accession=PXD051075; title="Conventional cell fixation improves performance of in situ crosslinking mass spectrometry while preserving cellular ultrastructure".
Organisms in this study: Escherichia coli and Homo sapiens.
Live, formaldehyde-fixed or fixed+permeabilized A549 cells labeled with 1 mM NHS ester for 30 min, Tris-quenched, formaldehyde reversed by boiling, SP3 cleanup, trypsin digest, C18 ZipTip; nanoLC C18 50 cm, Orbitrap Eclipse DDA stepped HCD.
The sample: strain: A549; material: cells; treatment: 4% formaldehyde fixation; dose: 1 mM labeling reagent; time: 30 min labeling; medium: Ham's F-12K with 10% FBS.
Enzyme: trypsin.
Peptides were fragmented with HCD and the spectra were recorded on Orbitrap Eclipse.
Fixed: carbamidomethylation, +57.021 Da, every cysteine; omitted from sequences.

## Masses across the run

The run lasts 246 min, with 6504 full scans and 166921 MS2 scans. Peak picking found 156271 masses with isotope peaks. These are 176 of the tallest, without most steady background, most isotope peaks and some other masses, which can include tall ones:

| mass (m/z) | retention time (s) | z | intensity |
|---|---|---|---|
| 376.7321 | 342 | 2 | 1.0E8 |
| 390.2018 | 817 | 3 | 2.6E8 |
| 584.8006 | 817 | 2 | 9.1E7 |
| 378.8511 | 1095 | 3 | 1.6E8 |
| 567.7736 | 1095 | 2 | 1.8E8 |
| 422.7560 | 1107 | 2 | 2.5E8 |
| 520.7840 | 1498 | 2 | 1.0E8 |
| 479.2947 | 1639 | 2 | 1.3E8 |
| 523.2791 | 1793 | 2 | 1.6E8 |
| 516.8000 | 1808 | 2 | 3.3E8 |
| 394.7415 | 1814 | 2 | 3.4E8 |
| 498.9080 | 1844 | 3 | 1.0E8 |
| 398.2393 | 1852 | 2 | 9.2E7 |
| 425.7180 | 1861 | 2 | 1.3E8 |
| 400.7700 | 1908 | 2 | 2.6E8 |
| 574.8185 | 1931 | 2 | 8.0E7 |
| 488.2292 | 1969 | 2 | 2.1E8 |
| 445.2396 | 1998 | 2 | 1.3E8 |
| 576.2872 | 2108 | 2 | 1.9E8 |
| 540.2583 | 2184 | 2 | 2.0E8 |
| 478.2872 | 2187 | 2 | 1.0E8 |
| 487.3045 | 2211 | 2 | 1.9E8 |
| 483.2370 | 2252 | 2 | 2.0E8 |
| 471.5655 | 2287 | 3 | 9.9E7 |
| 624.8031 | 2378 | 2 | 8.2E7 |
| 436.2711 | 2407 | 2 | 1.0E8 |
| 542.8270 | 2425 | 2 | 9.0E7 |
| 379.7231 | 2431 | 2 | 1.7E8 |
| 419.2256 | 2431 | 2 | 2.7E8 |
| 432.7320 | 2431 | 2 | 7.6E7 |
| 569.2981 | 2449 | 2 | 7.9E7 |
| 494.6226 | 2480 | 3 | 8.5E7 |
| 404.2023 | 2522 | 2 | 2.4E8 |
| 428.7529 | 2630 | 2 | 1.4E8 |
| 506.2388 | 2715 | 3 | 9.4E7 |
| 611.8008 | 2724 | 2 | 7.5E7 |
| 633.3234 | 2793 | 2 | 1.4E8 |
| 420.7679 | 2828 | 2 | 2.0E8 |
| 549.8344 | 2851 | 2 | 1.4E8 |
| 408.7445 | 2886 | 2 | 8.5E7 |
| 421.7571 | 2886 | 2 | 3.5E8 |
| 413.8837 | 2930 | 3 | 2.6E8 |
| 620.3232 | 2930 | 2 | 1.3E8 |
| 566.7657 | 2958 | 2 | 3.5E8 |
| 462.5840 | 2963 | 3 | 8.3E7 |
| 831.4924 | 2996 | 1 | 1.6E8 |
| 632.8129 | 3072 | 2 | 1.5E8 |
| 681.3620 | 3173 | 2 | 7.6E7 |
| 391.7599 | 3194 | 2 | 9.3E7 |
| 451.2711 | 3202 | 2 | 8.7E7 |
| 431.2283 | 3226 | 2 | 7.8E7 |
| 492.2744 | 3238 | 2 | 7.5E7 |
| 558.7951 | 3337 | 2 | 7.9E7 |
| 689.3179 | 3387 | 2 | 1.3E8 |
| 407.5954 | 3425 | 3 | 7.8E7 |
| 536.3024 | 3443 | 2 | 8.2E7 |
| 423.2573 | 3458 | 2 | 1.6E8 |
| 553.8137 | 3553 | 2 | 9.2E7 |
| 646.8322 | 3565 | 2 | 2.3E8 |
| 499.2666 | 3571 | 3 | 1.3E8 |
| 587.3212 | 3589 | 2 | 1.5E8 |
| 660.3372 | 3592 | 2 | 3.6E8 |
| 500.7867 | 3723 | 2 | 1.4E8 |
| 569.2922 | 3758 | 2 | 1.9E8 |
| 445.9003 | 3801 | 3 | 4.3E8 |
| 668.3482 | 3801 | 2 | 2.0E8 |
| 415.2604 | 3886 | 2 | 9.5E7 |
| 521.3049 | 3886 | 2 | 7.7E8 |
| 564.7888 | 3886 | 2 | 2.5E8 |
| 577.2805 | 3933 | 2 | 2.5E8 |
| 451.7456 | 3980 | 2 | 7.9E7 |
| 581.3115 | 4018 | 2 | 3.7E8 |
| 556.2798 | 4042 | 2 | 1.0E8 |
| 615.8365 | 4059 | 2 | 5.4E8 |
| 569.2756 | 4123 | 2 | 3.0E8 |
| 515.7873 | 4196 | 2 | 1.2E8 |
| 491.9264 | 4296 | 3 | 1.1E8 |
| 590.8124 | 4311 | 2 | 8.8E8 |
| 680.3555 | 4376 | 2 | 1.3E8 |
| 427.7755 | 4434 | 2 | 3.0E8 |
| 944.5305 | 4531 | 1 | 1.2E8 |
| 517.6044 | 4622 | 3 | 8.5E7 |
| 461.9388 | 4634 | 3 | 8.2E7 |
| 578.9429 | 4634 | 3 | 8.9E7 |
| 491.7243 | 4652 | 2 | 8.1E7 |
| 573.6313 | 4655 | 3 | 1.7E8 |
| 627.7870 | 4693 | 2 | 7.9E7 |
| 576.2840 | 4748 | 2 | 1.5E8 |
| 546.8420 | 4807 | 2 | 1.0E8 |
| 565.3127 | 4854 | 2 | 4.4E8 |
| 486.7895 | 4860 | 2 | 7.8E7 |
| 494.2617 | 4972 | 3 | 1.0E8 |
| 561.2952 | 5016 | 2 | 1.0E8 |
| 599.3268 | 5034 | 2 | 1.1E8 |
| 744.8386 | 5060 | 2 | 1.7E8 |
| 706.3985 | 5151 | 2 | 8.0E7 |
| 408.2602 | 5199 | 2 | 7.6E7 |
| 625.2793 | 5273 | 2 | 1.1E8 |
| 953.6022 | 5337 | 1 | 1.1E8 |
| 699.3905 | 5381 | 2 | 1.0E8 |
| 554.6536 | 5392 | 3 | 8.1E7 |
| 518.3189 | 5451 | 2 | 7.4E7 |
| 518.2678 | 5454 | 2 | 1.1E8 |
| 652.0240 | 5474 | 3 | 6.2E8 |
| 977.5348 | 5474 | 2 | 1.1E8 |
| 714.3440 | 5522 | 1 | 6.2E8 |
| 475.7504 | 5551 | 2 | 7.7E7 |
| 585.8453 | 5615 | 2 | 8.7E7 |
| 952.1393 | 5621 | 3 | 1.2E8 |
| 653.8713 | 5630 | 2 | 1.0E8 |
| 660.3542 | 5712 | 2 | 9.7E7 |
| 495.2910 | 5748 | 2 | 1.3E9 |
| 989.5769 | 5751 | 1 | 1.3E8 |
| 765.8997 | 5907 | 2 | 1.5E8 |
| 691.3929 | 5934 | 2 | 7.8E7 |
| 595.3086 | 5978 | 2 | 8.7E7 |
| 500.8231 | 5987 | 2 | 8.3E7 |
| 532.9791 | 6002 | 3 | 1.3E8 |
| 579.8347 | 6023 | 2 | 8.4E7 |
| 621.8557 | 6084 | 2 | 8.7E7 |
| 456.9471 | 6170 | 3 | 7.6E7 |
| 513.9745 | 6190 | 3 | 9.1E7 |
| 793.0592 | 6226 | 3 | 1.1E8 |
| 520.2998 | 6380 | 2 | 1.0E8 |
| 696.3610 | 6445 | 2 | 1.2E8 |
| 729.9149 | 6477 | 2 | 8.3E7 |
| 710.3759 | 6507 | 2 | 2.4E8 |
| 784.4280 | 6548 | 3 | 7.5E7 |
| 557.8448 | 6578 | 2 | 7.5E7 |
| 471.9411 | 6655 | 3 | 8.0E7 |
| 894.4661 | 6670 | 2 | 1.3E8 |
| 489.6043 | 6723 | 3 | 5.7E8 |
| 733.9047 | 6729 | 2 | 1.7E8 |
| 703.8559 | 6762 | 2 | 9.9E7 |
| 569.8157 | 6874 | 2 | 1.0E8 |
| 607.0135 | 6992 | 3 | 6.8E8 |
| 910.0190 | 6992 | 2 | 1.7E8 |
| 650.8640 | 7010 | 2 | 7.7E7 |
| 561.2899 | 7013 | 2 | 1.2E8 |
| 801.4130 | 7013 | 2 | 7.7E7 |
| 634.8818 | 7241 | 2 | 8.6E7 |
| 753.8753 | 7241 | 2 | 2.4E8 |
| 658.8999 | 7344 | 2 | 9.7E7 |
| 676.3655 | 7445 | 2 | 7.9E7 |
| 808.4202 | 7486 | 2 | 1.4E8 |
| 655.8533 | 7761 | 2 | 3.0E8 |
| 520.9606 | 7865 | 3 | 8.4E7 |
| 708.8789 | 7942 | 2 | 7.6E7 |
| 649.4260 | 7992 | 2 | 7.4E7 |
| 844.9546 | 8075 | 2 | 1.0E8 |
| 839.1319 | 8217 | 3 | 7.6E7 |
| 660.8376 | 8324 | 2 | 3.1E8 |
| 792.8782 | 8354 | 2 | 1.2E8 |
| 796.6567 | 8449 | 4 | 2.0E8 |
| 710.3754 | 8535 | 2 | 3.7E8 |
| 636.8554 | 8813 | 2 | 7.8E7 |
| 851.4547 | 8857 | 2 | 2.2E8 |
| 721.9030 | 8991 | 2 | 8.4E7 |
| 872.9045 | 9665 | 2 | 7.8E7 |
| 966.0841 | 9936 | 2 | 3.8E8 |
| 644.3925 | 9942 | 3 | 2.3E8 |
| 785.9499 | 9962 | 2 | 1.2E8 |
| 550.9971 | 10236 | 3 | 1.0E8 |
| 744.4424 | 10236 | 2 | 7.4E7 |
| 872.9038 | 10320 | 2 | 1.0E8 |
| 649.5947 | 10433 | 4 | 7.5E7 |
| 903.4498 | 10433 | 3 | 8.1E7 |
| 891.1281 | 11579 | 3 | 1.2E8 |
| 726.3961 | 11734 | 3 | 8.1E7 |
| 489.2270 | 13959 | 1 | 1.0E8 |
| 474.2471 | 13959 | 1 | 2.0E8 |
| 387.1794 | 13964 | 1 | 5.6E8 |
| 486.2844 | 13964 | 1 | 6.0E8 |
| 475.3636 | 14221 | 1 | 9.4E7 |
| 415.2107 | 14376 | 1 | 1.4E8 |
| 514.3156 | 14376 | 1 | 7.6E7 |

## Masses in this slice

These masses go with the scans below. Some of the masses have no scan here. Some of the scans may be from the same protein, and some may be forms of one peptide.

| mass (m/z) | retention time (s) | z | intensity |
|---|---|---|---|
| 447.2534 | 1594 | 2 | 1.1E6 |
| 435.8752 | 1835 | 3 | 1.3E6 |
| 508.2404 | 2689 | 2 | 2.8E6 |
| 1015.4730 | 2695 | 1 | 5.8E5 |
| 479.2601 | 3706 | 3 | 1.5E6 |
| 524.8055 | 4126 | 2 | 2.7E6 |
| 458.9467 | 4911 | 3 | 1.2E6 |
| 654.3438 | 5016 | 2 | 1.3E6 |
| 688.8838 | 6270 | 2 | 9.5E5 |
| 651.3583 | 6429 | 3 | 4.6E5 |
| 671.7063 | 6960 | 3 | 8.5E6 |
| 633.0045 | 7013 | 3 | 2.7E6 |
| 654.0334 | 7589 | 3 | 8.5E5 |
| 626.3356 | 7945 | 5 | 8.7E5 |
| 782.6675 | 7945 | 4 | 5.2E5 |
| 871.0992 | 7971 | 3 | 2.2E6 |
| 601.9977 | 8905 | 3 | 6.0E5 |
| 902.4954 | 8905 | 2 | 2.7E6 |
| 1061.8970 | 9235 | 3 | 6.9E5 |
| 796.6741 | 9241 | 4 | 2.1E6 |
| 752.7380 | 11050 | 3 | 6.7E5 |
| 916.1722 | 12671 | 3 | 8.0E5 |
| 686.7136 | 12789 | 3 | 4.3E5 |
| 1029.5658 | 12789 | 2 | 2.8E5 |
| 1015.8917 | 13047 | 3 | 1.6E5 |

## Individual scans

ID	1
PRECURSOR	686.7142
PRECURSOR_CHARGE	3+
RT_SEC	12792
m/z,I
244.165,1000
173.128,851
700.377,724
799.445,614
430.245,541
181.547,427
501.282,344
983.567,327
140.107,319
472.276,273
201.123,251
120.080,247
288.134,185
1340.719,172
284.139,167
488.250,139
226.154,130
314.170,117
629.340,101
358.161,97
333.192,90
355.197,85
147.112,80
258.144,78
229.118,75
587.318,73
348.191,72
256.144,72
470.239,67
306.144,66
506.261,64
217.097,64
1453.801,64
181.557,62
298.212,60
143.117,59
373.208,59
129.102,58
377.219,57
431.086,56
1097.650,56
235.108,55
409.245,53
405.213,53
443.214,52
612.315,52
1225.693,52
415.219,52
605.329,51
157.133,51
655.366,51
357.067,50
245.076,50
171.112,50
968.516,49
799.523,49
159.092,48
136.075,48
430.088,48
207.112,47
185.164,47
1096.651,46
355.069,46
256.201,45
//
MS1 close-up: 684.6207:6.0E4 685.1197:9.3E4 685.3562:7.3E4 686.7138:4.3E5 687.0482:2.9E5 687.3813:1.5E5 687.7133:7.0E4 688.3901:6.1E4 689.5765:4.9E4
Peak assignments:
| m/z | ion |
|---|---|
| 147.112 | y1 +K |
| 333.192 | y2 +W |
| 430.245 | y3 +P |
| 501.282 | y4 +A |
| 629.340 | y5 +Q |
| 700.377 | y6 +A |
| 799.445 | y7 +V |
| 983.567 | y8 +K(+56.03) |
| 1096.651 | y9 +L |
| 1225.693 | y10 +E |
| 1340.719 | y11 +D |
| 1453.801 | y12 +L |
| 201.123 | b2 +SI |
| 348.191 | b3 +F |
| 506.261 | b5 +SA |
| 605.329 | b6 +V |
| 129.102 | y1-H2O |
| 207.112 | y3-NH3^2 |
| 612.315 | y5-NH3 |
| 488.250 | b5-H2O |
| 587.318 | b6-H2O |
| 173.128 | a2 |
| 143.117 | int(AV-CO) |
| 171.112 | int(AV) |
| 217.097 | int(FS-H2O) |
| 229.118 | int(LD) |
| 235.108 | int(FS) |
| 245.076 | int(DE) |
| 256.144 | int(PW-CO) |
| 258.144 | int(SAV) |
| 284.139 | int(PW) |
| 288.134 | int(FSA-H2O) |
| 298.212 | int(LK(+56.03)) |
| 306.144 | int(FSA) |
| 358.161 | int(LDE) |
| 405.213 | int(FSAV) |
| 120.080 | F immonium |
| 159.092 | W immonium |
| 1097.650 | y9 M+1 |
Matches:
#1 SIFSAVLDELK(+56.03)VAQAPWK - 90%
Source protein: Carbamoyl-phosphate synthase [ammonia], mitochondrial (CPS1, P31327)

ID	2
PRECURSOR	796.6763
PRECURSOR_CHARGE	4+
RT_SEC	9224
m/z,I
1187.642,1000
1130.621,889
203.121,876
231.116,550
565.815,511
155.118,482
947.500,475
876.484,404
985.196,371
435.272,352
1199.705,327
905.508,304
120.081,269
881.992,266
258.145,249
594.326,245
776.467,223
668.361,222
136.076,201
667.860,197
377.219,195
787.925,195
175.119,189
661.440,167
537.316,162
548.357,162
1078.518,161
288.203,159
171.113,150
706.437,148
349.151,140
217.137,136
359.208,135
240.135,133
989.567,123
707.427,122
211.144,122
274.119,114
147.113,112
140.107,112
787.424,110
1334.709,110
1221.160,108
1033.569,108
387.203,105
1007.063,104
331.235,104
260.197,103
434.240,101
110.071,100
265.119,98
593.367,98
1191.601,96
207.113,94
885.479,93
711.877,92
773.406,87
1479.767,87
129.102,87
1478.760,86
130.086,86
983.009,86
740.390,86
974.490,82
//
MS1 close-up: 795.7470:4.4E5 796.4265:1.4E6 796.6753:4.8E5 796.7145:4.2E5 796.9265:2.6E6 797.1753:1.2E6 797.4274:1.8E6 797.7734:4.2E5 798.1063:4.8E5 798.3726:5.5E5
Peak assignments:
| m/z | ion |
|---|---|
| 147.113 | y1 +K |
| 260.197 | y2 +I |
| 331.235 | y3 +A |
| 593.367 | y5 +YV |
| 876.484 | y8 +PAD |
| 989.567 | y9 +I |
| 1199.705 | y11 +PI |
| 881.992 | y16^2 |
| 1007.063 | y18^2 +HL |
| 1221.160 | y21^2 +DEK(+56.03) |
| 885.479 | y23^3 +NV |
| 947.500 | y25^3 +GE |
| 985.196 | y26^3 +I |
| 231.116 | b2 +VM |
| 129.102 | y1-H2O |
| 130.086 | y1-NH3 |
| 203.121 | a2 |
| 435.272 | int(K(+56.03)HL) |
| 110.071 | H immonium |
| 136.076 | Y immonium |
Matches:
#1 VMIGENVDEK(+56.03)HLPTLDHPIIPADYVAIK - 35%
Source protein: Carbamoyl-phosphate synthase [ammonia], mitochondrial (CPS1, P31327), if the peptide is right

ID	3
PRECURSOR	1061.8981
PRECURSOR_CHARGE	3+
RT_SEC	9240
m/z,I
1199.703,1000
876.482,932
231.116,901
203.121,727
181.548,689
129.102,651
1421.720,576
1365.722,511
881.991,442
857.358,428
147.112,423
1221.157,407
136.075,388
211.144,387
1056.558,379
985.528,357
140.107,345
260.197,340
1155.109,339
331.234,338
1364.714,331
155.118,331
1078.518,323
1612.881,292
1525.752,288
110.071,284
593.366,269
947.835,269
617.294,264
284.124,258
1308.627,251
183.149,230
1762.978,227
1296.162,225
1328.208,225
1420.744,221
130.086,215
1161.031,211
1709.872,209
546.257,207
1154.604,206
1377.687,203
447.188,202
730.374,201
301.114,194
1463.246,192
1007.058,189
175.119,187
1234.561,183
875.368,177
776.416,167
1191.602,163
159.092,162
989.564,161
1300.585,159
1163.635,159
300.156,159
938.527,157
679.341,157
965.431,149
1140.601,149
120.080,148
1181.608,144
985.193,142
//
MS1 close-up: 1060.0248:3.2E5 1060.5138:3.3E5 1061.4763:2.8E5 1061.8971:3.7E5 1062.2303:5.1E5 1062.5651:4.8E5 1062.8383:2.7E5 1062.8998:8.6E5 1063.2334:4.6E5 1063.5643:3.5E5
Peak assignments:
| m/z | ion |
|---|---|
| 147.112 | y1 +K |
| 260.197 | y2 +I |
| 331.234 | y3 +A |
| 593.366 | y5 +YV |
| 876.482 | y8 +PAD |
| 989.564 | y9 +I |
| 1199.703 | y11 +PI |
| 1762.978 | y16 |
| 881.991 | y16^2 |
| 938.527 | y17^2 +L |
| 1007.058 | y18^2 +H |
| 1163.635 | y20^2 +EK(+56.03) |
| 1221.157 | y21^2 +D |
| 1420.744 | y25^2 |
| 985.193 | y26^3 +I |
| 231.116 | b2 +VM |
| 1308.627 | b11 |
| 1421.720 | b12 +L |
| 1154.604 | b20^2 |
| 1296.162 | b23^2 +PAD |
| 1377.687 | b24^2 +Y |
| 129.102 | y1-H2O |
| 130.086 | y1-NH3 |
| 203.121 | a2 |
| 183.149 | int(LP-CO) |
| 211.144 | int(LP) |
| 284.124 | int(PAD) |
| 300.156 | int(IGE) |
| 301.114 | int(GEN) |
| 447.188 | int(PADY) |
| 546.257 | int(PADYV) |
| 617.294 | int(PADYVA) |
| 110.071 | H immonium |
| 136.075 | Y immonium |
| 985.528 | y26^3 M+1 |
| 1155.109 | b20^2 M+1 |
Matches:
#1 VMIGENVDEK(+56.03)HLPTLDHPIIPADYVAIK - 85%
Source protein: Carbamoyl-phosphate synthase [ammonia], mitochondrial (CPS1, P31327)

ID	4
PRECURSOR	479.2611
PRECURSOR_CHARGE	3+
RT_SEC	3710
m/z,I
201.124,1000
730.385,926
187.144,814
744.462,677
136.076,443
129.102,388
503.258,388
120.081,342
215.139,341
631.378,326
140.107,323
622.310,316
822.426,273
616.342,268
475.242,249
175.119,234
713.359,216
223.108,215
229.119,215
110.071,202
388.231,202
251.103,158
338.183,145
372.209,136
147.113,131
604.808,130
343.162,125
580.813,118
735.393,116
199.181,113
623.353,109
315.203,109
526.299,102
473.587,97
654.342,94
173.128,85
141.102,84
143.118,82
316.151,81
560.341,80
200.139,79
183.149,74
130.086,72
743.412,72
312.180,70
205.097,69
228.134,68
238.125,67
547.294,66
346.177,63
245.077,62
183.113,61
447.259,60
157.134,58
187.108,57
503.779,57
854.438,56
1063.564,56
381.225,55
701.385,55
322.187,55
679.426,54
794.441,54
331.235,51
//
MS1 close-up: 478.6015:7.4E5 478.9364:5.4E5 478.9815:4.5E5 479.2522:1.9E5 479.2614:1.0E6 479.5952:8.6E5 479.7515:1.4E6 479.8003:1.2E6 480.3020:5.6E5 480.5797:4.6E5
Peak assignments:
| m/z | ion |
|---|---|
| 175.119 | y1 +R |
| 338.183 | y2 +Y |
| 475.242 | y3 +H |
| 238.125 | y3^2 |
| 622.310 | y4 +F |
| 735.393 | y5 +L |
| 822.426 | y6 +S |
| 503.779 | y7^2 +K(+56.03) |
| 547.294 | y8^2 +S |
| 604.808 | y9^2 +D |
| 654.342 | y10^2 +V |
| 701.385 | b6 |
| 315.203 | a3 |
| 473.587 | parent-NH3^3 |
| 110.071 | H immonium |
| 120.081 | F immonium |
| 136.076 | Y immonium |
Matches:
#1 KVDSK(+56.03)SLFHYR - 90%
Source protein: Carbamoyl-phosphate synthase [ammonia], mitochondrial (CPS1, P31327)

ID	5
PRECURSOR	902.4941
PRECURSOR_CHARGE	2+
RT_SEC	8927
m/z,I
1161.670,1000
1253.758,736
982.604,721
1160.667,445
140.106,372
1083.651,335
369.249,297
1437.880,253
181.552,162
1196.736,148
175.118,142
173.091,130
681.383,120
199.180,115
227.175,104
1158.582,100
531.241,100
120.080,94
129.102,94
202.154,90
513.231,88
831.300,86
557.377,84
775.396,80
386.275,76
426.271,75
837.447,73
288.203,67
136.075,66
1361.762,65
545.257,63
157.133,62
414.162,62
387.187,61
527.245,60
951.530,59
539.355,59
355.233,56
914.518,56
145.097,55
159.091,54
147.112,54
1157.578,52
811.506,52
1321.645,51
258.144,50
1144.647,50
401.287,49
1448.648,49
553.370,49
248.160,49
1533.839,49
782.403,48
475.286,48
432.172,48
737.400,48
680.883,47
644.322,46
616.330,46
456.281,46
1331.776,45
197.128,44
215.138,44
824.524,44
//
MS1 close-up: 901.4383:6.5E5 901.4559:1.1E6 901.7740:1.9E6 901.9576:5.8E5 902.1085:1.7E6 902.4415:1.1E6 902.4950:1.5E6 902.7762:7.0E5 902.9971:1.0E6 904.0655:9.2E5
Peak assignments:
| m/z | ion |
|---|---|
| 147.112 | y1 +K |
| 248.160 | y2 +T |
| 475.286 | y4 +QV |
| 837.447 | y7 +TNF |
| 1160.667 | y10 +PLL |
| 173.091 | b2 +TA |
| 387.187 | b4 +VD |
| 531.241 | b6 +SG |
| 644.322 | b7 +I |
| 129.102 | y1-H2O |
| 513.231 | b6-H2O |
| 145.097 | a2 |
| 616.330 | a7 |
| 120.080 | F immonium |
Matches:
#1 TAVDSGIPLLTNFQVTK - 99%
Source protein: Carbamoyl-phosphate synthase [ammonia], mitochondrial (CPS1, P31327)

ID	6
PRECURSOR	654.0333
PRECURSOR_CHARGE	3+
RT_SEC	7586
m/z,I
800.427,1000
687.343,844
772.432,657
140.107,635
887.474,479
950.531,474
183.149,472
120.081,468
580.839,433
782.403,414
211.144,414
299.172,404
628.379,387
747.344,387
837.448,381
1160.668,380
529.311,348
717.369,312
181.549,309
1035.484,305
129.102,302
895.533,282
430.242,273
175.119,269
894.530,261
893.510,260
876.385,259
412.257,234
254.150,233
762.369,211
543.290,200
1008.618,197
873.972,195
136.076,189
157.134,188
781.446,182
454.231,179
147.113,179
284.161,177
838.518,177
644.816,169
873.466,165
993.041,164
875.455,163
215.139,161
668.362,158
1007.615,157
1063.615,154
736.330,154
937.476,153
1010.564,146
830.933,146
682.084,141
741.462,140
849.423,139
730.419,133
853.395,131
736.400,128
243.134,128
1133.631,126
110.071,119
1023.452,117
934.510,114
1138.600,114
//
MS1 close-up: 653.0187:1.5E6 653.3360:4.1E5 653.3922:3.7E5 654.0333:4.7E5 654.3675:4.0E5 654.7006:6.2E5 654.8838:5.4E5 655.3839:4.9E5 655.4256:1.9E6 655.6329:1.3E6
Relative to scan 5, this peptide measures about 156.10 Da heavier. Shared peaks include scan 5's y1, y7 and y10. Shifted by that mass: scan 5's b4 to 543.290 (b5 here), b6 to 687.343 (b7 here), b7 to 800.427 (b8 here).
Peak assignments:
| m/z | ion |
|---|---|
| 147.113 | y1 +K |
| 736.400 | y6 |
| 837.448 | y7 +T |
| 950.531 | y8 +L |
| 1063.615 | y9 +L |
| 1160.668 | y10 +P |
| 580.839 | y10^2 |
| 543.290 | b5 |
| 687.343 | b7 +SG |
| 800.427 | b8 +I |
| 1010.564 | b10 +PL |
| 129.102 | y1-H2O |
| 628.379 | y11-H2O^2 |
| 772.432 | a8 |
| 120.081 | F immonium |
Matches:
#1 RTAVDSGIPLLTNFQVTK - 90%
Source protein: Carbamoyl-phosphate synthase [ammonia], mitochondrial (CPS1, P31327)

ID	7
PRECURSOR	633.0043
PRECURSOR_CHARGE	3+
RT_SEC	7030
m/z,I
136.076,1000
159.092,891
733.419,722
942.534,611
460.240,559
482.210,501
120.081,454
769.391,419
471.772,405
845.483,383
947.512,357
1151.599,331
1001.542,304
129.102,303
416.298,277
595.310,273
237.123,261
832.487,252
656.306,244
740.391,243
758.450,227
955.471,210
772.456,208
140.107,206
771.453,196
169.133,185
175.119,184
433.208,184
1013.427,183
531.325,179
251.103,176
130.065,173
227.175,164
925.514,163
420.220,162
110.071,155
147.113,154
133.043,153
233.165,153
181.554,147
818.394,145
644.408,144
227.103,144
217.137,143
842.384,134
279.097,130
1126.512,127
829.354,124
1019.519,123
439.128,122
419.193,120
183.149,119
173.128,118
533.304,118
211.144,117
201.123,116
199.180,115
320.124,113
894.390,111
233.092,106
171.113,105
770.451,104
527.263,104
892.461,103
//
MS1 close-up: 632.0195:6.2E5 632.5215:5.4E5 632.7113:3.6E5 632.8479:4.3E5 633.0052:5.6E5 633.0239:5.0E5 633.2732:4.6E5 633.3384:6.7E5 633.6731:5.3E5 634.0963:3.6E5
Peak assignments:
| m/z | ion |
|---|---|
| 147.113 | y1 +K |
| 416.298 | y3 +LR |
| 531.325 | y4 +D |
| 644.408 | y5 +L |
| 758.450 | y6 +N |
| 845.483 | y7 +S |
| 942.534 | y8 +P |
| 471.772 | y8^2 |
| 892.461 | y14^2 |
| 595.310 | y14^3 |
| 211.144 | b2 +LP |
| 769.391 | b6 |
| 955.471 | b7 +W |
| 129.102 | y1-H2O |
| 925.514 | y8-NH3 |
| 183.149 | a2 |
| 527.263 | int(PMNK(+56.03)) |
| 656.306 | int(PMNK(+56.03)E) |
| 842.384 | int(PMNK(+56.03)EW) |
| 159.092 | W immonium |
Matches:
#1 LPMNK(+56.03)EWPSNLDLRK - 35%
Source protein: Carbamoyl-phosphate synthase [ammonia], mitochondrial (CPS1, P31327), if the peptide is right

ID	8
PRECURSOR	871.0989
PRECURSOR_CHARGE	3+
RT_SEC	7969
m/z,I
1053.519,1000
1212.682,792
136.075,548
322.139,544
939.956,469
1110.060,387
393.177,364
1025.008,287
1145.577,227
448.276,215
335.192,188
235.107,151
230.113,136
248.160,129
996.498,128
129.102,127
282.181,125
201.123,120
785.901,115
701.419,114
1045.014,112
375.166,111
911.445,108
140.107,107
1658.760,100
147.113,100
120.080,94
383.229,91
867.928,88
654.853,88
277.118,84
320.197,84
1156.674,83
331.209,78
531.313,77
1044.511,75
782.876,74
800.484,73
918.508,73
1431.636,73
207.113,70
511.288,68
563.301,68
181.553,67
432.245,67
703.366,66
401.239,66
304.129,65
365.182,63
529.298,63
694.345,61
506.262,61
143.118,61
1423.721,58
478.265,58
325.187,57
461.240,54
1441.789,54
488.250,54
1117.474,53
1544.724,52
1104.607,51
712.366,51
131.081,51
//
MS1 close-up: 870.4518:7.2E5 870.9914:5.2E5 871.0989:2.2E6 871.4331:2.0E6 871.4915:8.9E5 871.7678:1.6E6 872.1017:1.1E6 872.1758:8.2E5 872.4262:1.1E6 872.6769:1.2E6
Peak assignments:
| m/z | ion |
|---|---|
| 147.113 | y1 +K |
| 248.160 | y2 +T |
| 335.192 | y3 +S |
| 448.276 | y4 +L |
| 563.301 | y5 +D |
| 694.345 | y6 +M |
| 782.876 | y13^2 |
| 867.928 | y15^2 +GI |
| 911.445 | y16^2 +S |
| 939.956 | y17^2 +G |
| 996.498 | y18^2 +L |
| 1053.519 | y20^2 +GG |
| 1110.060 | y21^2 +L |
| 1145.577 | y22^2 +A |
| 322.139 | b3 +SAY |
| 393.177 | b4 +A |
| 506.262 | b5 +L |
| 129.102 | y1-H2O |
| 1044.511 | y20-H2O^2 |
| 1045.014 | y20-NH3^2 |
| 304.129 | b3-H2O |
| 375.166 | b4-H2O |
| 488.250 | b5-H2O |
| 131.081 | a2 |
| 365.182 | a4 |
| 478.265 | a5 |
| 207.113 | int(AY-CO) |
| 235.107 | int(AY) |
| 136.075 | Y immonium |
Matches:
#1 SAYALGGLGSGICPNRETLMDLSTK - 99%
Source protein: Carbamoyl-phosphate synthase [ammonia], mitochondrial (CPS1, P31327)
Probably mixed in: ISVTQPDSIVGIVAVDK, charge 2, m/z 870.99; its peaks: b2 201.123, b4 401.239, y4 432.245, b5 529.298, y5 531.313, y7 701.419, y8 800.484, y12 1212.682, y14 1441.789

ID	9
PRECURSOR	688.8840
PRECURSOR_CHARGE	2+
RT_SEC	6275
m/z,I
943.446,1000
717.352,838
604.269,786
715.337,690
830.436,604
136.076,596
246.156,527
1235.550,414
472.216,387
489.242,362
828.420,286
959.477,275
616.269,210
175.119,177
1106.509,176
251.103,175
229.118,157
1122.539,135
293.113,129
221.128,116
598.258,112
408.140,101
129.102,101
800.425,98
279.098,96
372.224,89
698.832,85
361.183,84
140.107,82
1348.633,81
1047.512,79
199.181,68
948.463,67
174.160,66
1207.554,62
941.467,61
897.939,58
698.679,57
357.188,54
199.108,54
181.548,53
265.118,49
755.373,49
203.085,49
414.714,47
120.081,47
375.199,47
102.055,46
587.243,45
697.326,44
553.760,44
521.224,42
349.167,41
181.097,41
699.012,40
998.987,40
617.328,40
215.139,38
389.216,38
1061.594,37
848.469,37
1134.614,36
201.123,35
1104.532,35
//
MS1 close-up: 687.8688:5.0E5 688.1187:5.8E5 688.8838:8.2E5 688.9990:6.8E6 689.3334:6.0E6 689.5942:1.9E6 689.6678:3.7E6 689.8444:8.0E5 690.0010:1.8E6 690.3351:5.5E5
Peak assignments: nothing assigned
Matches: not identified

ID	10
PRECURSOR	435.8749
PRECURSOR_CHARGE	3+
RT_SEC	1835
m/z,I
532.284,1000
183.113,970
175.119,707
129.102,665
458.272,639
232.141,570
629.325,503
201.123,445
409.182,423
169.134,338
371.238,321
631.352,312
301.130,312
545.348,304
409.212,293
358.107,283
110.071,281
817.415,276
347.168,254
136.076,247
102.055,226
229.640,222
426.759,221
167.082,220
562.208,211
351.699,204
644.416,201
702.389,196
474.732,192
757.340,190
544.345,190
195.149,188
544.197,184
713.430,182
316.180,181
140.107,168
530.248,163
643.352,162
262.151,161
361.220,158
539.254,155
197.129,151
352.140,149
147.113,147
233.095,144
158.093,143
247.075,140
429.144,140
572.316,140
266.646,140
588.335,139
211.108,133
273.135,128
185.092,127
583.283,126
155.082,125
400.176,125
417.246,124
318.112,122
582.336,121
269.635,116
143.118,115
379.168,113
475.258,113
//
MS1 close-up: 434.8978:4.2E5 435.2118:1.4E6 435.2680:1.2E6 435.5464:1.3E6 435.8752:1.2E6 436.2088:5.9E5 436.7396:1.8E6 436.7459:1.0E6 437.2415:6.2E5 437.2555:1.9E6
Peak assignments:
| m/z | ion |
|---|---|
| 175.119 | y1 +R |
| 232.141 | y2 +G |
| 347.168 | y3 +D |
| 475.258 | y4 +K |
| 532.284 | y5 +G |
| 266.646 | y5^2 |
| 631.352 | y6 +V |
| 316.180 | y6^2 |
| 702.389 | y7 +A |
| 351.699 | y7^2 |
| 817.415 | y8 +D |
| 409.212 | y8^2 |
| 474.732 | y9^2 +M |
| 539.254 | y10^2 +E |
| 158.093 | y1-NH3 |
| 530.248 | y10-H2O^2 |
| 211.108 | b2-H2O |
| 102.055 | a1 |
| 201.123 | a2 |
| 318.112 | int(MDA) |
Matches:
#1 EVEMDAVGKDGR - 99%
Source protein: Carbamoyl-phosphate synthase [ammonia], mitochondrial (CPS1, P31327)
Probably mixed in: HYCTVANPVSR, charge 3, m/z 435.21; its peaks: y2 262.151, b2 301.130, y3 361.220, y4 458.272, b4 562.208, y5 572.316, y6 643.352

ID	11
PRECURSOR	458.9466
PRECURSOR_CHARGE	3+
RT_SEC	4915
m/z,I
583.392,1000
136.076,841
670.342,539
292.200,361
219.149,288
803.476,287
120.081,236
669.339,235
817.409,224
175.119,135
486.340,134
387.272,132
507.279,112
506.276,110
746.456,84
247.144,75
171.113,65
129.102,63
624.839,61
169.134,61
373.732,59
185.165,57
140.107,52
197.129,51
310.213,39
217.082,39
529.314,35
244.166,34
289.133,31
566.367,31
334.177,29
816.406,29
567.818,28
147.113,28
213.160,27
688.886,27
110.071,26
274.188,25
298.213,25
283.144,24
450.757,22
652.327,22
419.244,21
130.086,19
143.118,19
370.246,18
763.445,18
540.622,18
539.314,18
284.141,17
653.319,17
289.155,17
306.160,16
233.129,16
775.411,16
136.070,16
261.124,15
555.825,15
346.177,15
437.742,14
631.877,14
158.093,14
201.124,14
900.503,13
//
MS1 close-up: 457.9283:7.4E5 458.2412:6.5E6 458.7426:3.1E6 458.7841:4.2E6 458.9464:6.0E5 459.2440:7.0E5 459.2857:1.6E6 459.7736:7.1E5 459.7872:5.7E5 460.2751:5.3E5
Peak assignments: nothing assigned
Matches: no peptide assigned

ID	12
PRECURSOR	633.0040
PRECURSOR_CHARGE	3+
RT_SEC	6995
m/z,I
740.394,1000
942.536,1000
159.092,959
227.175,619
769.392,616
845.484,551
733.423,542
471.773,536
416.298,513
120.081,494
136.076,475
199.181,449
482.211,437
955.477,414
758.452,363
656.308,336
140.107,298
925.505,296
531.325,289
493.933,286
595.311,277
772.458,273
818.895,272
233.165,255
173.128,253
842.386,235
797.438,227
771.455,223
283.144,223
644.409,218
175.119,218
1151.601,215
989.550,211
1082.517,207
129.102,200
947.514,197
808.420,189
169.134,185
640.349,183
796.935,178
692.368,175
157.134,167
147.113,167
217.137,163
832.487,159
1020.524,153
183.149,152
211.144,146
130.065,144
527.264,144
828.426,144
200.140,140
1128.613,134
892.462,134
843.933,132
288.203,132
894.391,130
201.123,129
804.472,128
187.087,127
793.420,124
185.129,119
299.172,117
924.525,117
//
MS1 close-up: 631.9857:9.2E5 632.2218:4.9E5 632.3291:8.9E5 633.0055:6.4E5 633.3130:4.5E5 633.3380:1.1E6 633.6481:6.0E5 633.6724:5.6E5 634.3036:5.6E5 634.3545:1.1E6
Peak assignments:
| m/z | ion |
|---|---|
| 147.113 | y1 +K |
| 416.298 | y3 +LR |
| 531.325 | y4 +D |
| 644.409 | y5 +L |
| 758.452 | y6 +N |
| 845.484 | y7 +S |
| 942.536 | y8 +P |
| 471.773 | y8^2 |
| 1128.613 | y9 +W |
| 843.933 | y13^2 |
| 892.462 | y14^2 +P |
| 595.311 | y14^3 |
| 211.144 | b2 +LP |
| 640.349 | b5 +MNK(+56.03) |
| 769.392 | b6 +E |
| 955.477 | b7 +W |
| 129.102 | y1-H2O |
| 200.140 | y3-NH3^2 |
| 924.525 | y8-H2O |
| 925.505 | y8-NH3 |
| 183.149 | a2 |
| 527.264 | int(PMNK(+56.03)) |
| 656.308 | int(PMNK(+56.03)E) |
| 842.386 | int(PMNK(+56.03)EW) |
| 159.092 | W immonium |
Matches:
#1 LPMNK(+56.03)EWPSNLDLRK - 55%
Source protein: Carbamoyl-phosphate synthase [ammonia], mitochondrial (CPS1, P31327), if the peptide is right

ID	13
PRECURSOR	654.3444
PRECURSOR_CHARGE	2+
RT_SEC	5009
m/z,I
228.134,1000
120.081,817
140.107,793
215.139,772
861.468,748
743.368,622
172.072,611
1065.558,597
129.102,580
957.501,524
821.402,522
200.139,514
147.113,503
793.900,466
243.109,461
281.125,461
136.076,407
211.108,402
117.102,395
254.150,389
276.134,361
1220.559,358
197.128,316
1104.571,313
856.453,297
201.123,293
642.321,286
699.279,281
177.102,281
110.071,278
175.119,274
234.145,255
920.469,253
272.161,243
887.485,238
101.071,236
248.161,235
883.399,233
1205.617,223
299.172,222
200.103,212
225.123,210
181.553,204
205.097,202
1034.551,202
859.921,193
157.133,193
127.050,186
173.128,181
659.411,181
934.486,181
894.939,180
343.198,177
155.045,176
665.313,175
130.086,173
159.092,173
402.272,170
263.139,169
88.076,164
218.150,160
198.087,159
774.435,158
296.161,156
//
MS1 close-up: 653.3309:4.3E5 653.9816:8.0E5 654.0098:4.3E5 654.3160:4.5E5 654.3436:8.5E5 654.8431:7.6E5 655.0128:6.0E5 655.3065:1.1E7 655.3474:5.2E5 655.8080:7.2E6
Peak assignments:
| m/z | ion |
|---|---|
| 147.113 | y1 +K |
| 234.145 | y2 +S |
| 659.411 | y5 +K(+56.03)QI |
| 774.435 | y6 +D |
| 861.468 | y7 +S |
| 1065.558 | y9 +GF |
| 129.102 | y1-H2O |
| 130.086 | y1-NH3 |
| 225.123 | b2-H2O |
| 215.139 | a2 |
| 272.161 | a3 |
| 101.071 | Q immonium |
| 120.081 | F immonium |
Matches:
#1 EIGFSDK(+56.03)QISK - 90%
Source protein: Carbamoyl-phosphate synthase [ammonia], mitochondrial (CPS1, P31327)

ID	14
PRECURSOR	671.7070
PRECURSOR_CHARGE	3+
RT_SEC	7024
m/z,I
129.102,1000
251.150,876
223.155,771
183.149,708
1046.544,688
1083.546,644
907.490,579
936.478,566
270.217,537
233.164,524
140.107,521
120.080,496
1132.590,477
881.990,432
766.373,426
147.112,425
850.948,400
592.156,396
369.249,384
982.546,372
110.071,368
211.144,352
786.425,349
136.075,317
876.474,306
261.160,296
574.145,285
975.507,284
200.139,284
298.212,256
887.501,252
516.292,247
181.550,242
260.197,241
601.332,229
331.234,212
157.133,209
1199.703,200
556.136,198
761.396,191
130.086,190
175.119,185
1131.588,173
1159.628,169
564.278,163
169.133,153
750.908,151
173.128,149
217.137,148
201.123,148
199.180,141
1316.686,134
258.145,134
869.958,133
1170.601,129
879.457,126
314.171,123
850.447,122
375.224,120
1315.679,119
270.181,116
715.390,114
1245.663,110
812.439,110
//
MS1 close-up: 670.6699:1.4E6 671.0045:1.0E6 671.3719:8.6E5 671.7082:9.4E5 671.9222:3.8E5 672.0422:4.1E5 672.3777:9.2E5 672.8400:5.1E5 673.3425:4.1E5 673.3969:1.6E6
Compared with scan 3, the neutral mass is about 1170.57 Da lighter. Shared peaks include scan 3's y1, y2, y3, y8, y11 and y16^2. Shifted by that mass: scan 3's b12 to 251.150 (b2 here).
Peak assignments:
| m/z | ion |
|---|---|
| 147.112 | y1 +K |
| 260.197 | y2 +I |
| 331.234 | y3 +A |
| 876.474 | y8 |
| 1199.703 | y11 +PII |
| 881.990 | y16^2 |
| 251.150 | b2 +HL |
| 129.102 | y1-H2O |
| 130.086 | y1-NH3 |
| 223.155 | a2 |
| 564.278 | int(PTLDH) |
| 110.071 | H immonium |
| 136.075 | Y immonium |
Matches:
#1 HLPTLDHPIIPADYVAIK - 90%
Source protein: Carbamoyl-phosphate synthase [ammonia], mitochondrial (CPS1, P31327)

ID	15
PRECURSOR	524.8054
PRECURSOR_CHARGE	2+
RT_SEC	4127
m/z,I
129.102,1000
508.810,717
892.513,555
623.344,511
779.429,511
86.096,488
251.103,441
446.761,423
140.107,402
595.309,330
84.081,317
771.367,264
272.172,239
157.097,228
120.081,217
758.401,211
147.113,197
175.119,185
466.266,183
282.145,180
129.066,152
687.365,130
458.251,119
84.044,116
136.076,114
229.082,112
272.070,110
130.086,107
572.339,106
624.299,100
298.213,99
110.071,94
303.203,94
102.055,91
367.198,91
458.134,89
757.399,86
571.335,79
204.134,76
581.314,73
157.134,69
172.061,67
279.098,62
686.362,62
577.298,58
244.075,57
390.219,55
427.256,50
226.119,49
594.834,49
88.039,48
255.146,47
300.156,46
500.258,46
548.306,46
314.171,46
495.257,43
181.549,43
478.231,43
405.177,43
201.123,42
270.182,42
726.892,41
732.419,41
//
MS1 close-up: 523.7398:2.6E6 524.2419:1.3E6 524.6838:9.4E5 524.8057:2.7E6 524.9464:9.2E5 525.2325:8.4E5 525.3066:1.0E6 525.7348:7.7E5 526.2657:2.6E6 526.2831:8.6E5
Peak assignments:
| m/z | ion |
|---|---|
| 147.113 | y1 +K |
| 303.203 | y3 +GV |
| 466.266 | y4 +Y |
| 595.309 | y5 +E |
| 779.429 | y6 +K(+56.03) |
| 390.219 | y6^2 |
| 892.513 | y7 +L |
| 446.761 | y7^2 |
| 157.097 | b2 +GV |
| 270.182 | b3 +L |
| 130.086 | y1-NH3 |
| 577.298 | y5-H2O |
| 129.102 | a2 |
| 298.213 | int(LK(+56.03)) |
| 314.171 | int(K(+56.03)E) |
| 427.256 | int(LK(+56.03)E) |
| 84.044 | E-H2O immonium |
| 84.081 | K-NH3 immonium |
| 86.096 | L/I immonium |
| 102.055 | E immonium |
| 136.076 | Y immonium |
Matches:
#1 GVLK(+56.03)EYGVK - 90%
Source protein: Carbamoyl-phosphate synthase [ammonia], mitochondrial (CPS1, P31327)

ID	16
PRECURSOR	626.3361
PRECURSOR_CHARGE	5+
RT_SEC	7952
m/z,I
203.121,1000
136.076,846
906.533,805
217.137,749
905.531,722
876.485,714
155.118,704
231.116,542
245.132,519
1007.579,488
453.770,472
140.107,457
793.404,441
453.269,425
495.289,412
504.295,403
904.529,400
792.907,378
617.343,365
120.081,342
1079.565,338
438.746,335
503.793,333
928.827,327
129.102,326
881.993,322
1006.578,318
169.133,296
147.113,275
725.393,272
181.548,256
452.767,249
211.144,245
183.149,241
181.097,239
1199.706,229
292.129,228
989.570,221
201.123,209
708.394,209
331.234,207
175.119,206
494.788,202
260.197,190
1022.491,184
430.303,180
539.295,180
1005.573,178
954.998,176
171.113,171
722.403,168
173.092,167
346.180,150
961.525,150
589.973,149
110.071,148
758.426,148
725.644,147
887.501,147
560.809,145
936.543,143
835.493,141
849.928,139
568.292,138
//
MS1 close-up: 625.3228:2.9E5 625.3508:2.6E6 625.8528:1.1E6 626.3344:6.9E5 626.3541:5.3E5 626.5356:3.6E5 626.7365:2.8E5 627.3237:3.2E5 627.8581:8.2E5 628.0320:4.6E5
Relative to scan 3, this peptide measures about 56.03 Da lighter. Shared peaks include scan 3's b2, y1, y2, y3, y8, y9, y11 and y16^2.
Peak assignments:
| m/z | ion |
|---|---|
| 147.113 | y1 +K |
| 260.197 | y2 +I |
| 331.234 | y3 +A |
| 430.303 | y4 +V |
| 708.394 | y6 +DY |
| 876.485 | y8 +PA |
| 438.746 | y8^2 |
| 989.570 | y9 +I |
| 495.289 | y9^2 |
| 1199.706 | y11 +PI |
| 881.993 | y16^2 |
| 928.827 | y25^3 |
| 231.116 | b2 +VM |
| 129.102 | y1-H2O |
| 203.121 | a2 |
| 110.071 | H immonium |
| 136.076 | Y immonium |
Matches:
#1 VMIGENVDEKHLPTLDHPIIPADYVAIK - 90%
Source protein: Carbamoyl-phosphate synthase [ammonia], mitochondrial (CPS1, P31327)

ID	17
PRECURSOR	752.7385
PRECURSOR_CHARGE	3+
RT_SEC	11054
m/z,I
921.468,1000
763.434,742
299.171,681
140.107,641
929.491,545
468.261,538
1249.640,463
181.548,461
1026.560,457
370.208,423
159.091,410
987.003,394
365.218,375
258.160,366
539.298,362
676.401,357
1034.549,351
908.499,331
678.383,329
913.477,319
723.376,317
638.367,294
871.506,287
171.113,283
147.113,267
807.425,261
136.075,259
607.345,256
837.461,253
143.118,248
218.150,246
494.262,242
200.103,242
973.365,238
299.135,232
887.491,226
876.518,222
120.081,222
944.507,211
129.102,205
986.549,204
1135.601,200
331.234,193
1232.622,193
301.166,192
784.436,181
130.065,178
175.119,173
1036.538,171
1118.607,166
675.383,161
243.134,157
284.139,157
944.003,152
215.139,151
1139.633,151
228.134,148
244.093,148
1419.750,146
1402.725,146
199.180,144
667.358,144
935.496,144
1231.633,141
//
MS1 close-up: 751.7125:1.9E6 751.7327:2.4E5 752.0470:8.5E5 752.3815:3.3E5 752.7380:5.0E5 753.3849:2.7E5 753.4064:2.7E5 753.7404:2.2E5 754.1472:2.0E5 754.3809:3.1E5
Peak assignments:
| m/z | ion |
|---|---|
| 147.113 | y1 +K |
| 218.150 | y2 +A |
| 365.218 | y3 +F |
| 494.262 | y4 +E |
| 607.345 | y5 +L |
| 678.383 | y6 +A |
| 807.425 | y7 +E |
| 921.468 | y8 +N |
| 1034.549 | y9 +L |
| 1135.601 | y10 +T |
| 1249.640 | y11 +N |
| 1419.750 | y13 +AV |
| 944.003 | y16^2 +PWK(+56.03) |
| 171.113 | b2 +VA |
| 299.171 | b3 +Q |
| 370.208 | b4 +A |
| 837.461 | b7 +PWK(+56.03) |
| 908.499 | b8 +A |
| 129.102 | y1-H2O |
| 1231.633 | y11-H2O |
| 1232.622 | y11-NH3 |
| 1402.725 | y13-NH3 |
| 935.496 | y16-NH3^2 |
| 143.118 | a2 |
| 200.103 | int(AQ) |
| 215.139 | int(TL) |
| 228.134 | int(LN) |
| 243.134 | int(LE) |
| 244.093 | int(NE) |
| 284.139 | int(PW) |
| 468.261 | int(PWK(+56.03)) |
| 539.298 | int(APWK(+56.03)) |
| 638.367 | int(PWK(+56.03)AV) |
| 120.081 | F immonium |
| 159.091 | W immonium |
| 944.507 | y16^2 M+1 |
Matches:
#1 VAQAPWK(+56.03)AVNTLNEALEFAK - 90%
Source protein: Carbamoyl-phosphate synthase [ammonia], mitochondrial (CPS1, P31327)

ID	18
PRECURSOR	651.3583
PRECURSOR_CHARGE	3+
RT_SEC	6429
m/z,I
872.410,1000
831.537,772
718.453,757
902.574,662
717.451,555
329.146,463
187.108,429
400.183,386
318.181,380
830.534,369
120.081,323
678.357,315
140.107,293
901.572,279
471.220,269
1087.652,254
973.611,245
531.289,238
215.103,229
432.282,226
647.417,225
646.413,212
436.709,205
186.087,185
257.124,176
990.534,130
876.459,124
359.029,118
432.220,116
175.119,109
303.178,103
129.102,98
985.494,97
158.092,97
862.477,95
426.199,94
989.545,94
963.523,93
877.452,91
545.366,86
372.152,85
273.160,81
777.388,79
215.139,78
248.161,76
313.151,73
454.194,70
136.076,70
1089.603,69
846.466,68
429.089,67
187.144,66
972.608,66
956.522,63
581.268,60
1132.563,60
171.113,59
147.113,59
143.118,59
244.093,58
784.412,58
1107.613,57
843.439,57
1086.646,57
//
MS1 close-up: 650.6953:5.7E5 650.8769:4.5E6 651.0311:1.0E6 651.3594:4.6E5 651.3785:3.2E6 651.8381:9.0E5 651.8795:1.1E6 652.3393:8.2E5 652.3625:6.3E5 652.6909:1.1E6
Peak assignments:
| m/z | ion |
|---|---|
| 175.119 | y1 +R |
| 303.178 | y3 +GA |
| 432.220 | y4 +E |
| 531.289 | y5 +V |
| 678.357 | y6 +F |
| 862.477 | y7 +K(+56.03) |
| 963.523 | y8 +T |
| 187.108 | b2 +VS |
| 581.268 | b5 +QEH |
| 777.388 | b7 +PV |
| 876.459 | b8 +V |
| 989.545 | b9 +L |
| 158.092 | y1-NH3 |
| 426.199 | b4-H2O |
| 120.081 | F immonium |
Matches:
#1 VSQEHPVVLTK(+56.03)FVEGAR - 90%
Source protein: Carbamoyl-phosphate synthase [ammonia], mitochondrial (CPS1, P31327)

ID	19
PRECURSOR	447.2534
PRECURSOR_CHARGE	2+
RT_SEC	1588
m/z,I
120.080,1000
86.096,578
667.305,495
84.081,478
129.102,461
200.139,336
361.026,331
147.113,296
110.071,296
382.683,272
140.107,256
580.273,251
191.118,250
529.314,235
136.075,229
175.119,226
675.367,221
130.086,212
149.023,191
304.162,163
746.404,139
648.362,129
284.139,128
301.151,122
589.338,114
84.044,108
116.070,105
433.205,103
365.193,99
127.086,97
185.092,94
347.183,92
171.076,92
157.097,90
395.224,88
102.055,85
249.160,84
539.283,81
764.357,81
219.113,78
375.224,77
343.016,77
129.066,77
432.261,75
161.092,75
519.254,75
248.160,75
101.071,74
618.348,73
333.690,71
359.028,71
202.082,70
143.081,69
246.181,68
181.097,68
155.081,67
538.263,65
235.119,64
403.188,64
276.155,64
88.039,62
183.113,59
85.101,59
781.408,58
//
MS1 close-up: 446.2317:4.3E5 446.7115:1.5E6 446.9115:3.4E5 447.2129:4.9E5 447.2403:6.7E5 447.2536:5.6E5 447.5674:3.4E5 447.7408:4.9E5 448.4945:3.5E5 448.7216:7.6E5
Peak assignments:
| m/z | ion |
|---|---|
| 147.113 | y1 +K |
| 246.181 | y2 +V |
| 432.261 | y3 +W |
| 529.314 | y4 +P |
| 333.690 | y5^2 +H |
| 365.193 | b3 +NIH |
| 129.102 | y1-H2O |
| 130.086 | y1-NH3 |
| 347.183 | b3-H2O |
| 200.139 | a2 |
| 84.081 | K-NH3 immonium |
| 86.096 | L/I immonium |
| 110.071 | H immonium |
Matches:
#1 NIHPWVK - 98%
Source protein: Carbamoyl-phosphate synthase [ammonia], mitochondrial (CPS1, P31327)

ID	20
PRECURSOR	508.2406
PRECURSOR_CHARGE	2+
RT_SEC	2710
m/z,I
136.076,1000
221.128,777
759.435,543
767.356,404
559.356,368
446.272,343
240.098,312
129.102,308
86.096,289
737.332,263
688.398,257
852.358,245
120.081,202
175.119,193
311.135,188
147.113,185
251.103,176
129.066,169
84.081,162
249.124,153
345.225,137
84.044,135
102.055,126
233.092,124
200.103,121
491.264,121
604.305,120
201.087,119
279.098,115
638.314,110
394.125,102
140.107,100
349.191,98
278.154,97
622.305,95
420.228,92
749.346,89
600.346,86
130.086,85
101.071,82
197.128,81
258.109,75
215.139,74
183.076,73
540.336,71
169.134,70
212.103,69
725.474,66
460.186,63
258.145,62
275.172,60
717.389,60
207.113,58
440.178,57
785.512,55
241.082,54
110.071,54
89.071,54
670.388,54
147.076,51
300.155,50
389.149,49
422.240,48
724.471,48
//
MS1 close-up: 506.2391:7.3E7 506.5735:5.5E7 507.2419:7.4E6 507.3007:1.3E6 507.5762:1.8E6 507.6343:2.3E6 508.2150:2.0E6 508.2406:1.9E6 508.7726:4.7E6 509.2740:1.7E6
Peak assignments:
| m/z | ion |
|---|---|
| 147.113 | y1 +K |
| 275.172 | y2 +Q |
| 422.240 | y3 +F |
| 638.314 | y5 +ES |
| 767.356 | y6 +E |
| 249.124 | b2 +TF |
| 129.102 | y1-H2O |
| 130.086 | y1-NH3 |
| 258.145 | y2-NH3 |
| 491.264 | y4-H2O |
| 749.346 | y6-H2O |
| 221.128 | a2 |
| 84.044 | E-H2O immonium |
| 84.081 | K-NH3 immonium |
| 101.071 | Q immonium |
| 102.055 | E immonium |
| 120.081 | F immonium |
Matches:
#1 TFEESFQK - 99%
Source protein: Carbamoyl-phosphate synthase [ammonia], mitochondrial (CPS1, P31327)
Probably mixed in: YDDMAAAMK, charge 2, m/z 508.21; its peaks: y2 278.154, b2 279.098, y3 349.191, b3 394.125, y4 420.228, y6 622.305, y7 737.332, y8 852.358

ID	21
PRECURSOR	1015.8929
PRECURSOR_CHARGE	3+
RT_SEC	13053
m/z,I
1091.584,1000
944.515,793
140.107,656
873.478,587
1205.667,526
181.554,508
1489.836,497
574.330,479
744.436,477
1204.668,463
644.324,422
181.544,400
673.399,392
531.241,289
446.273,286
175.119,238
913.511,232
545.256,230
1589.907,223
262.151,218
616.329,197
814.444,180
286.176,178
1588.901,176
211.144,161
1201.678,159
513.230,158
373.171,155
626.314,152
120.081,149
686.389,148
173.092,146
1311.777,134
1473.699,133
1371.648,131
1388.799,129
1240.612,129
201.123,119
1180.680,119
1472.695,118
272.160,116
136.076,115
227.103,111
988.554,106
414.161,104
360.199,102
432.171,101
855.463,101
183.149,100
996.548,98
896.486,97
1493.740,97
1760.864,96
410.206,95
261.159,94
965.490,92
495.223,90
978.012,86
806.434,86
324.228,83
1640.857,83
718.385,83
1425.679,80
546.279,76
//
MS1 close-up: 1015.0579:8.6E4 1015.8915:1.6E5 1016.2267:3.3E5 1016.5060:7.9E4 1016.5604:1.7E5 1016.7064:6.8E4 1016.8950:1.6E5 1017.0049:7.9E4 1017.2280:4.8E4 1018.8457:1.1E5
Compared with scan 5, the neutral mass is about 1241.68 Da heavier. The peaks in common include scan 5's b2, b6 and b7. Moved by the same mass: scan 5's y1 to 1388.799 (y11 here), y2 to 1489.836 (y12 here).
Peak assignments:
| m/z | ion |
|---|---|
| 175.119 | y1 +R |
| 262.151 | y2 +S |
| 446.273 | y3 +K(+56.03) |
| 574.330 | y4 +Q |
| 673.399 | y5 +V |
| 744.436 | y6 +A |
| 873.478 | y7 +E |
| 944.515 | y8 +A |
| 1091.584 | y9 +F |
| 1204.668 | y10 +L |
| 1388.799 | y11 +K(+56.03) |
| 1489.836 | y12 +T |
| 1588.901 | y13 +V |
| 1201.678 | y20^2 |
| 173.092 | b2 +TA |
| 272.160 | b3 +V |
| 531.241 | b6 +DSG |
| 644.324 | b7 +I |
| 855.463 | y7-H2O |
| 686.389 | y11-NH3^2 |
| 513.230 | b6-H2O |
| 626.314 | b7-H2O |
| 1640.857 | b16-NH3 |
| 616.329 | a7 |
| 183.149 | int(IP-CO) |
| 201.123 | int(VT) |
| 211.144 | int(IP) |
| 261.159 | int(LF) |
| 286.176 | int(TK(+56.03)) |
| 324.228 | int(IPL) |
| 373.171 | int(AVDS) |
| 120.081 | F immonium |
| 1205.667 | y10 M+1 |
| 1589.907 | y13 M+1 |
Matches:
#1 TAVDSGIPLLTNFQVTK(+56.03)LFAEAVQK(+56.03)SR - 90%
Source protein: Carbamoyl-phosphate synthase [ammonia], mitochondrial (CPS1, P31327)

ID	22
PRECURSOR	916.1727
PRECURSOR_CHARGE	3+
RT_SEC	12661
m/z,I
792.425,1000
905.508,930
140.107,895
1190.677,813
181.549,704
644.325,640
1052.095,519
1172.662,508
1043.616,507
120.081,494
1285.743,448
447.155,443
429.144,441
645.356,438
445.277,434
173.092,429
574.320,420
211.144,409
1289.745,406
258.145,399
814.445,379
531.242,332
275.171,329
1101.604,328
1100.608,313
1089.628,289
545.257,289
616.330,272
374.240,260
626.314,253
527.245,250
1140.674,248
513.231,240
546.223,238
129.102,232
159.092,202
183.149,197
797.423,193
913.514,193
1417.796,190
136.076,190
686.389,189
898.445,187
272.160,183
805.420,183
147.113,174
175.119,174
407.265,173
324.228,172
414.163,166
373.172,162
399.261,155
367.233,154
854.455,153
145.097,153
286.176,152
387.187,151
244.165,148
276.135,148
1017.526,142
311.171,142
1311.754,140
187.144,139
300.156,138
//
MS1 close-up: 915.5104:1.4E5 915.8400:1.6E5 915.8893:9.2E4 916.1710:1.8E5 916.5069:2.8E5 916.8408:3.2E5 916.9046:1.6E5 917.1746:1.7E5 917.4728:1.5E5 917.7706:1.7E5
Against scan 21, the neutral mass is about 299.16 Da lighter. The peaks in common include scan 21's b2, b3, b6 and b7. Shifted by that mass: scan 21's y3 to 147.113 (y1 here), y4 to 275.171 (y2 here), y5 to 374.240 (y3 here), y6 to 445.277 (y4 here), y7 to 574.320 (y5 here).
Peak assignments:
| m/z | ion |
|---|---|
| 147.113 | y1 +K |
| 275.171 | y2 +Q |
| 374.240 | y3 +V |
| 445.277 | y4 +A |
| 574.320 | y5 +E |
| 645.356 | y6 +A |
| 792.425 | y7 +F |
| 905.508 | y8 +L |
| 1089.628 | y9 +K(+56.03) |
| 1190.677 | y10 +T |
| 1289.745 | y11 +V |
| 1417.796 | y12 +Q |
| 1052.095 | y18^2 |
| 173.092 | b2 +TA |
| 272.160 | b3 +V |
| 387.187 | b4 +D |
| 531.242 | b6 +SG |
| 644.325 | b7 +I |
| 854.455 | b9 +PL |
| 129.102 | y1-H2O |
| 258.145 | y2-NH3 |
| 1172.662 | y10-H2O |
| 513.231 | b6-H2O |
| 626.314 | b7-H2O |
| 145.097 | a2 |
| 244.165 | a3 |
| 616.330 | a7 |
| 183.149 | int(IP-CO) |
| 211.144 | int(IP) |
| 276.135 | int(FQ) |
| 286.176 | int(TK(+56.03)) |
| 300.156 | int(EAV) |
| 324.228 | int(IPL) |
| 373.172 | int(AVDS) |
| 399.261 | int(TK(+56.03)L) |
| 686.389 | int(PLLTNF) |
| 120.081 | F immonium |
Matches:
#1 TAVDSGIPLLTNFQVTK(+56.03)LFAEAVQK - 90%
Source protein: Carbamoyl-phosphate synthase [ammonia], mitochondrial (CPS1, P31327)

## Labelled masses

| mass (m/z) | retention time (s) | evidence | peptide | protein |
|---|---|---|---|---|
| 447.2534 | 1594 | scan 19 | NIHPWVK | CPS1 |
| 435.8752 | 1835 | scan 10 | EVEMDAVGKDGR | CPS1 |
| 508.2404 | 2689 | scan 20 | TFEESFQK | CPS1 |
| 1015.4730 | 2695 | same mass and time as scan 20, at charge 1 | TFEESFQK | CPS1 |
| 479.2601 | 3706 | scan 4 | KVDSK(+56.03)SLFHYR | CPS1 |
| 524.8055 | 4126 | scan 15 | GVLK(+56.03)EYGVK | CPS1 |
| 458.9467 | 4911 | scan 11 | unknown | - |
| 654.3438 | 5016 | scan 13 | EIGFSDK(+56.03)QISK | CPS1 |
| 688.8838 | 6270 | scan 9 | unknown | - |
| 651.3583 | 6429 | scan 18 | VSQEHPVVLTK(+56.03)FVEGAR | CPS1 |
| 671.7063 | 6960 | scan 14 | HLPTLDHPIIPADYVAIK | CPS1 |
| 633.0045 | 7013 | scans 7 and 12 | LPMNK(+56.03)EWPSNLDLRK (uncertain) | CPS1, if the peptide is right |
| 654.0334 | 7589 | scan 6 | RTAVDSGIPLLTNFQVTK | CPS1 |
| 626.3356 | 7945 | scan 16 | VMIGENVDEKHLPTLDHPIIPADYVAIK | CPS1 |
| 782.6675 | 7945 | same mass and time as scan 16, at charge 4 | VMIGENVDEKHLPTLDHPIIPADYVAIK | CPS1 |
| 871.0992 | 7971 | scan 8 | SAYALGGLGSGICPNRETLMDLSTK | CPS1 |
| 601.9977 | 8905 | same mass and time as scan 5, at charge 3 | TAVDSGIPLLTNFQVTK | CPS1 |
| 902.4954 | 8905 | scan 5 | TAVDSGIPLLTNFQVTK | CPS1 |
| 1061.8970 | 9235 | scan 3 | VMIGENVDEK(+56.03)HLPTLDHPIIPADYVAIK | CPS1 |
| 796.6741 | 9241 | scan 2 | VMIGENVDEK(+56.03)HLPTLDHPIIPADYVAIK (only a guess) | CPS1, if the peptide is right |
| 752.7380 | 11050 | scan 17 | VAQAPWK(+56.03)AVNTLNEALEFAK | CPS1 |
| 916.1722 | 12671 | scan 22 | TAVDSGIPLLTNFQVTK(+56.03)LFAEAVQK | CPS1 |
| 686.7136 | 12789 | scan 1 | SIFSAVLDELK(+56.03)VAQAPWK | CPS1 |
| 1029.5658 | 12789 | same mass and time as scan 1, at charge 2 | SIFSAVLDELK(+56.03)VAQAPWK | CPS1 |
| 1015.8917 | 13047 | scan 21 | TAVDSGIPLLTNFQVTK(+56.03)LFAEAVQK(+56.03)SR | CPS1 |

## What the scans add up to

- Scans 1, 3, 4, 5, 6, 8, 10, 13, 14, 15, 16, 17, 18, 19, 20, 21 and 22: 16 peptides of Carbamoyl-phosphate synthase [ammonia], mitochondrial (CPS1, P31327). These scans cover residues 524-532, 588-612, 804-811, 909-919, 936-942, 1090-1120, 1158-1186, 1282-1309 and 1454-1492 of its 1500 residues. Scans 2, 7 and 12 may belong here too.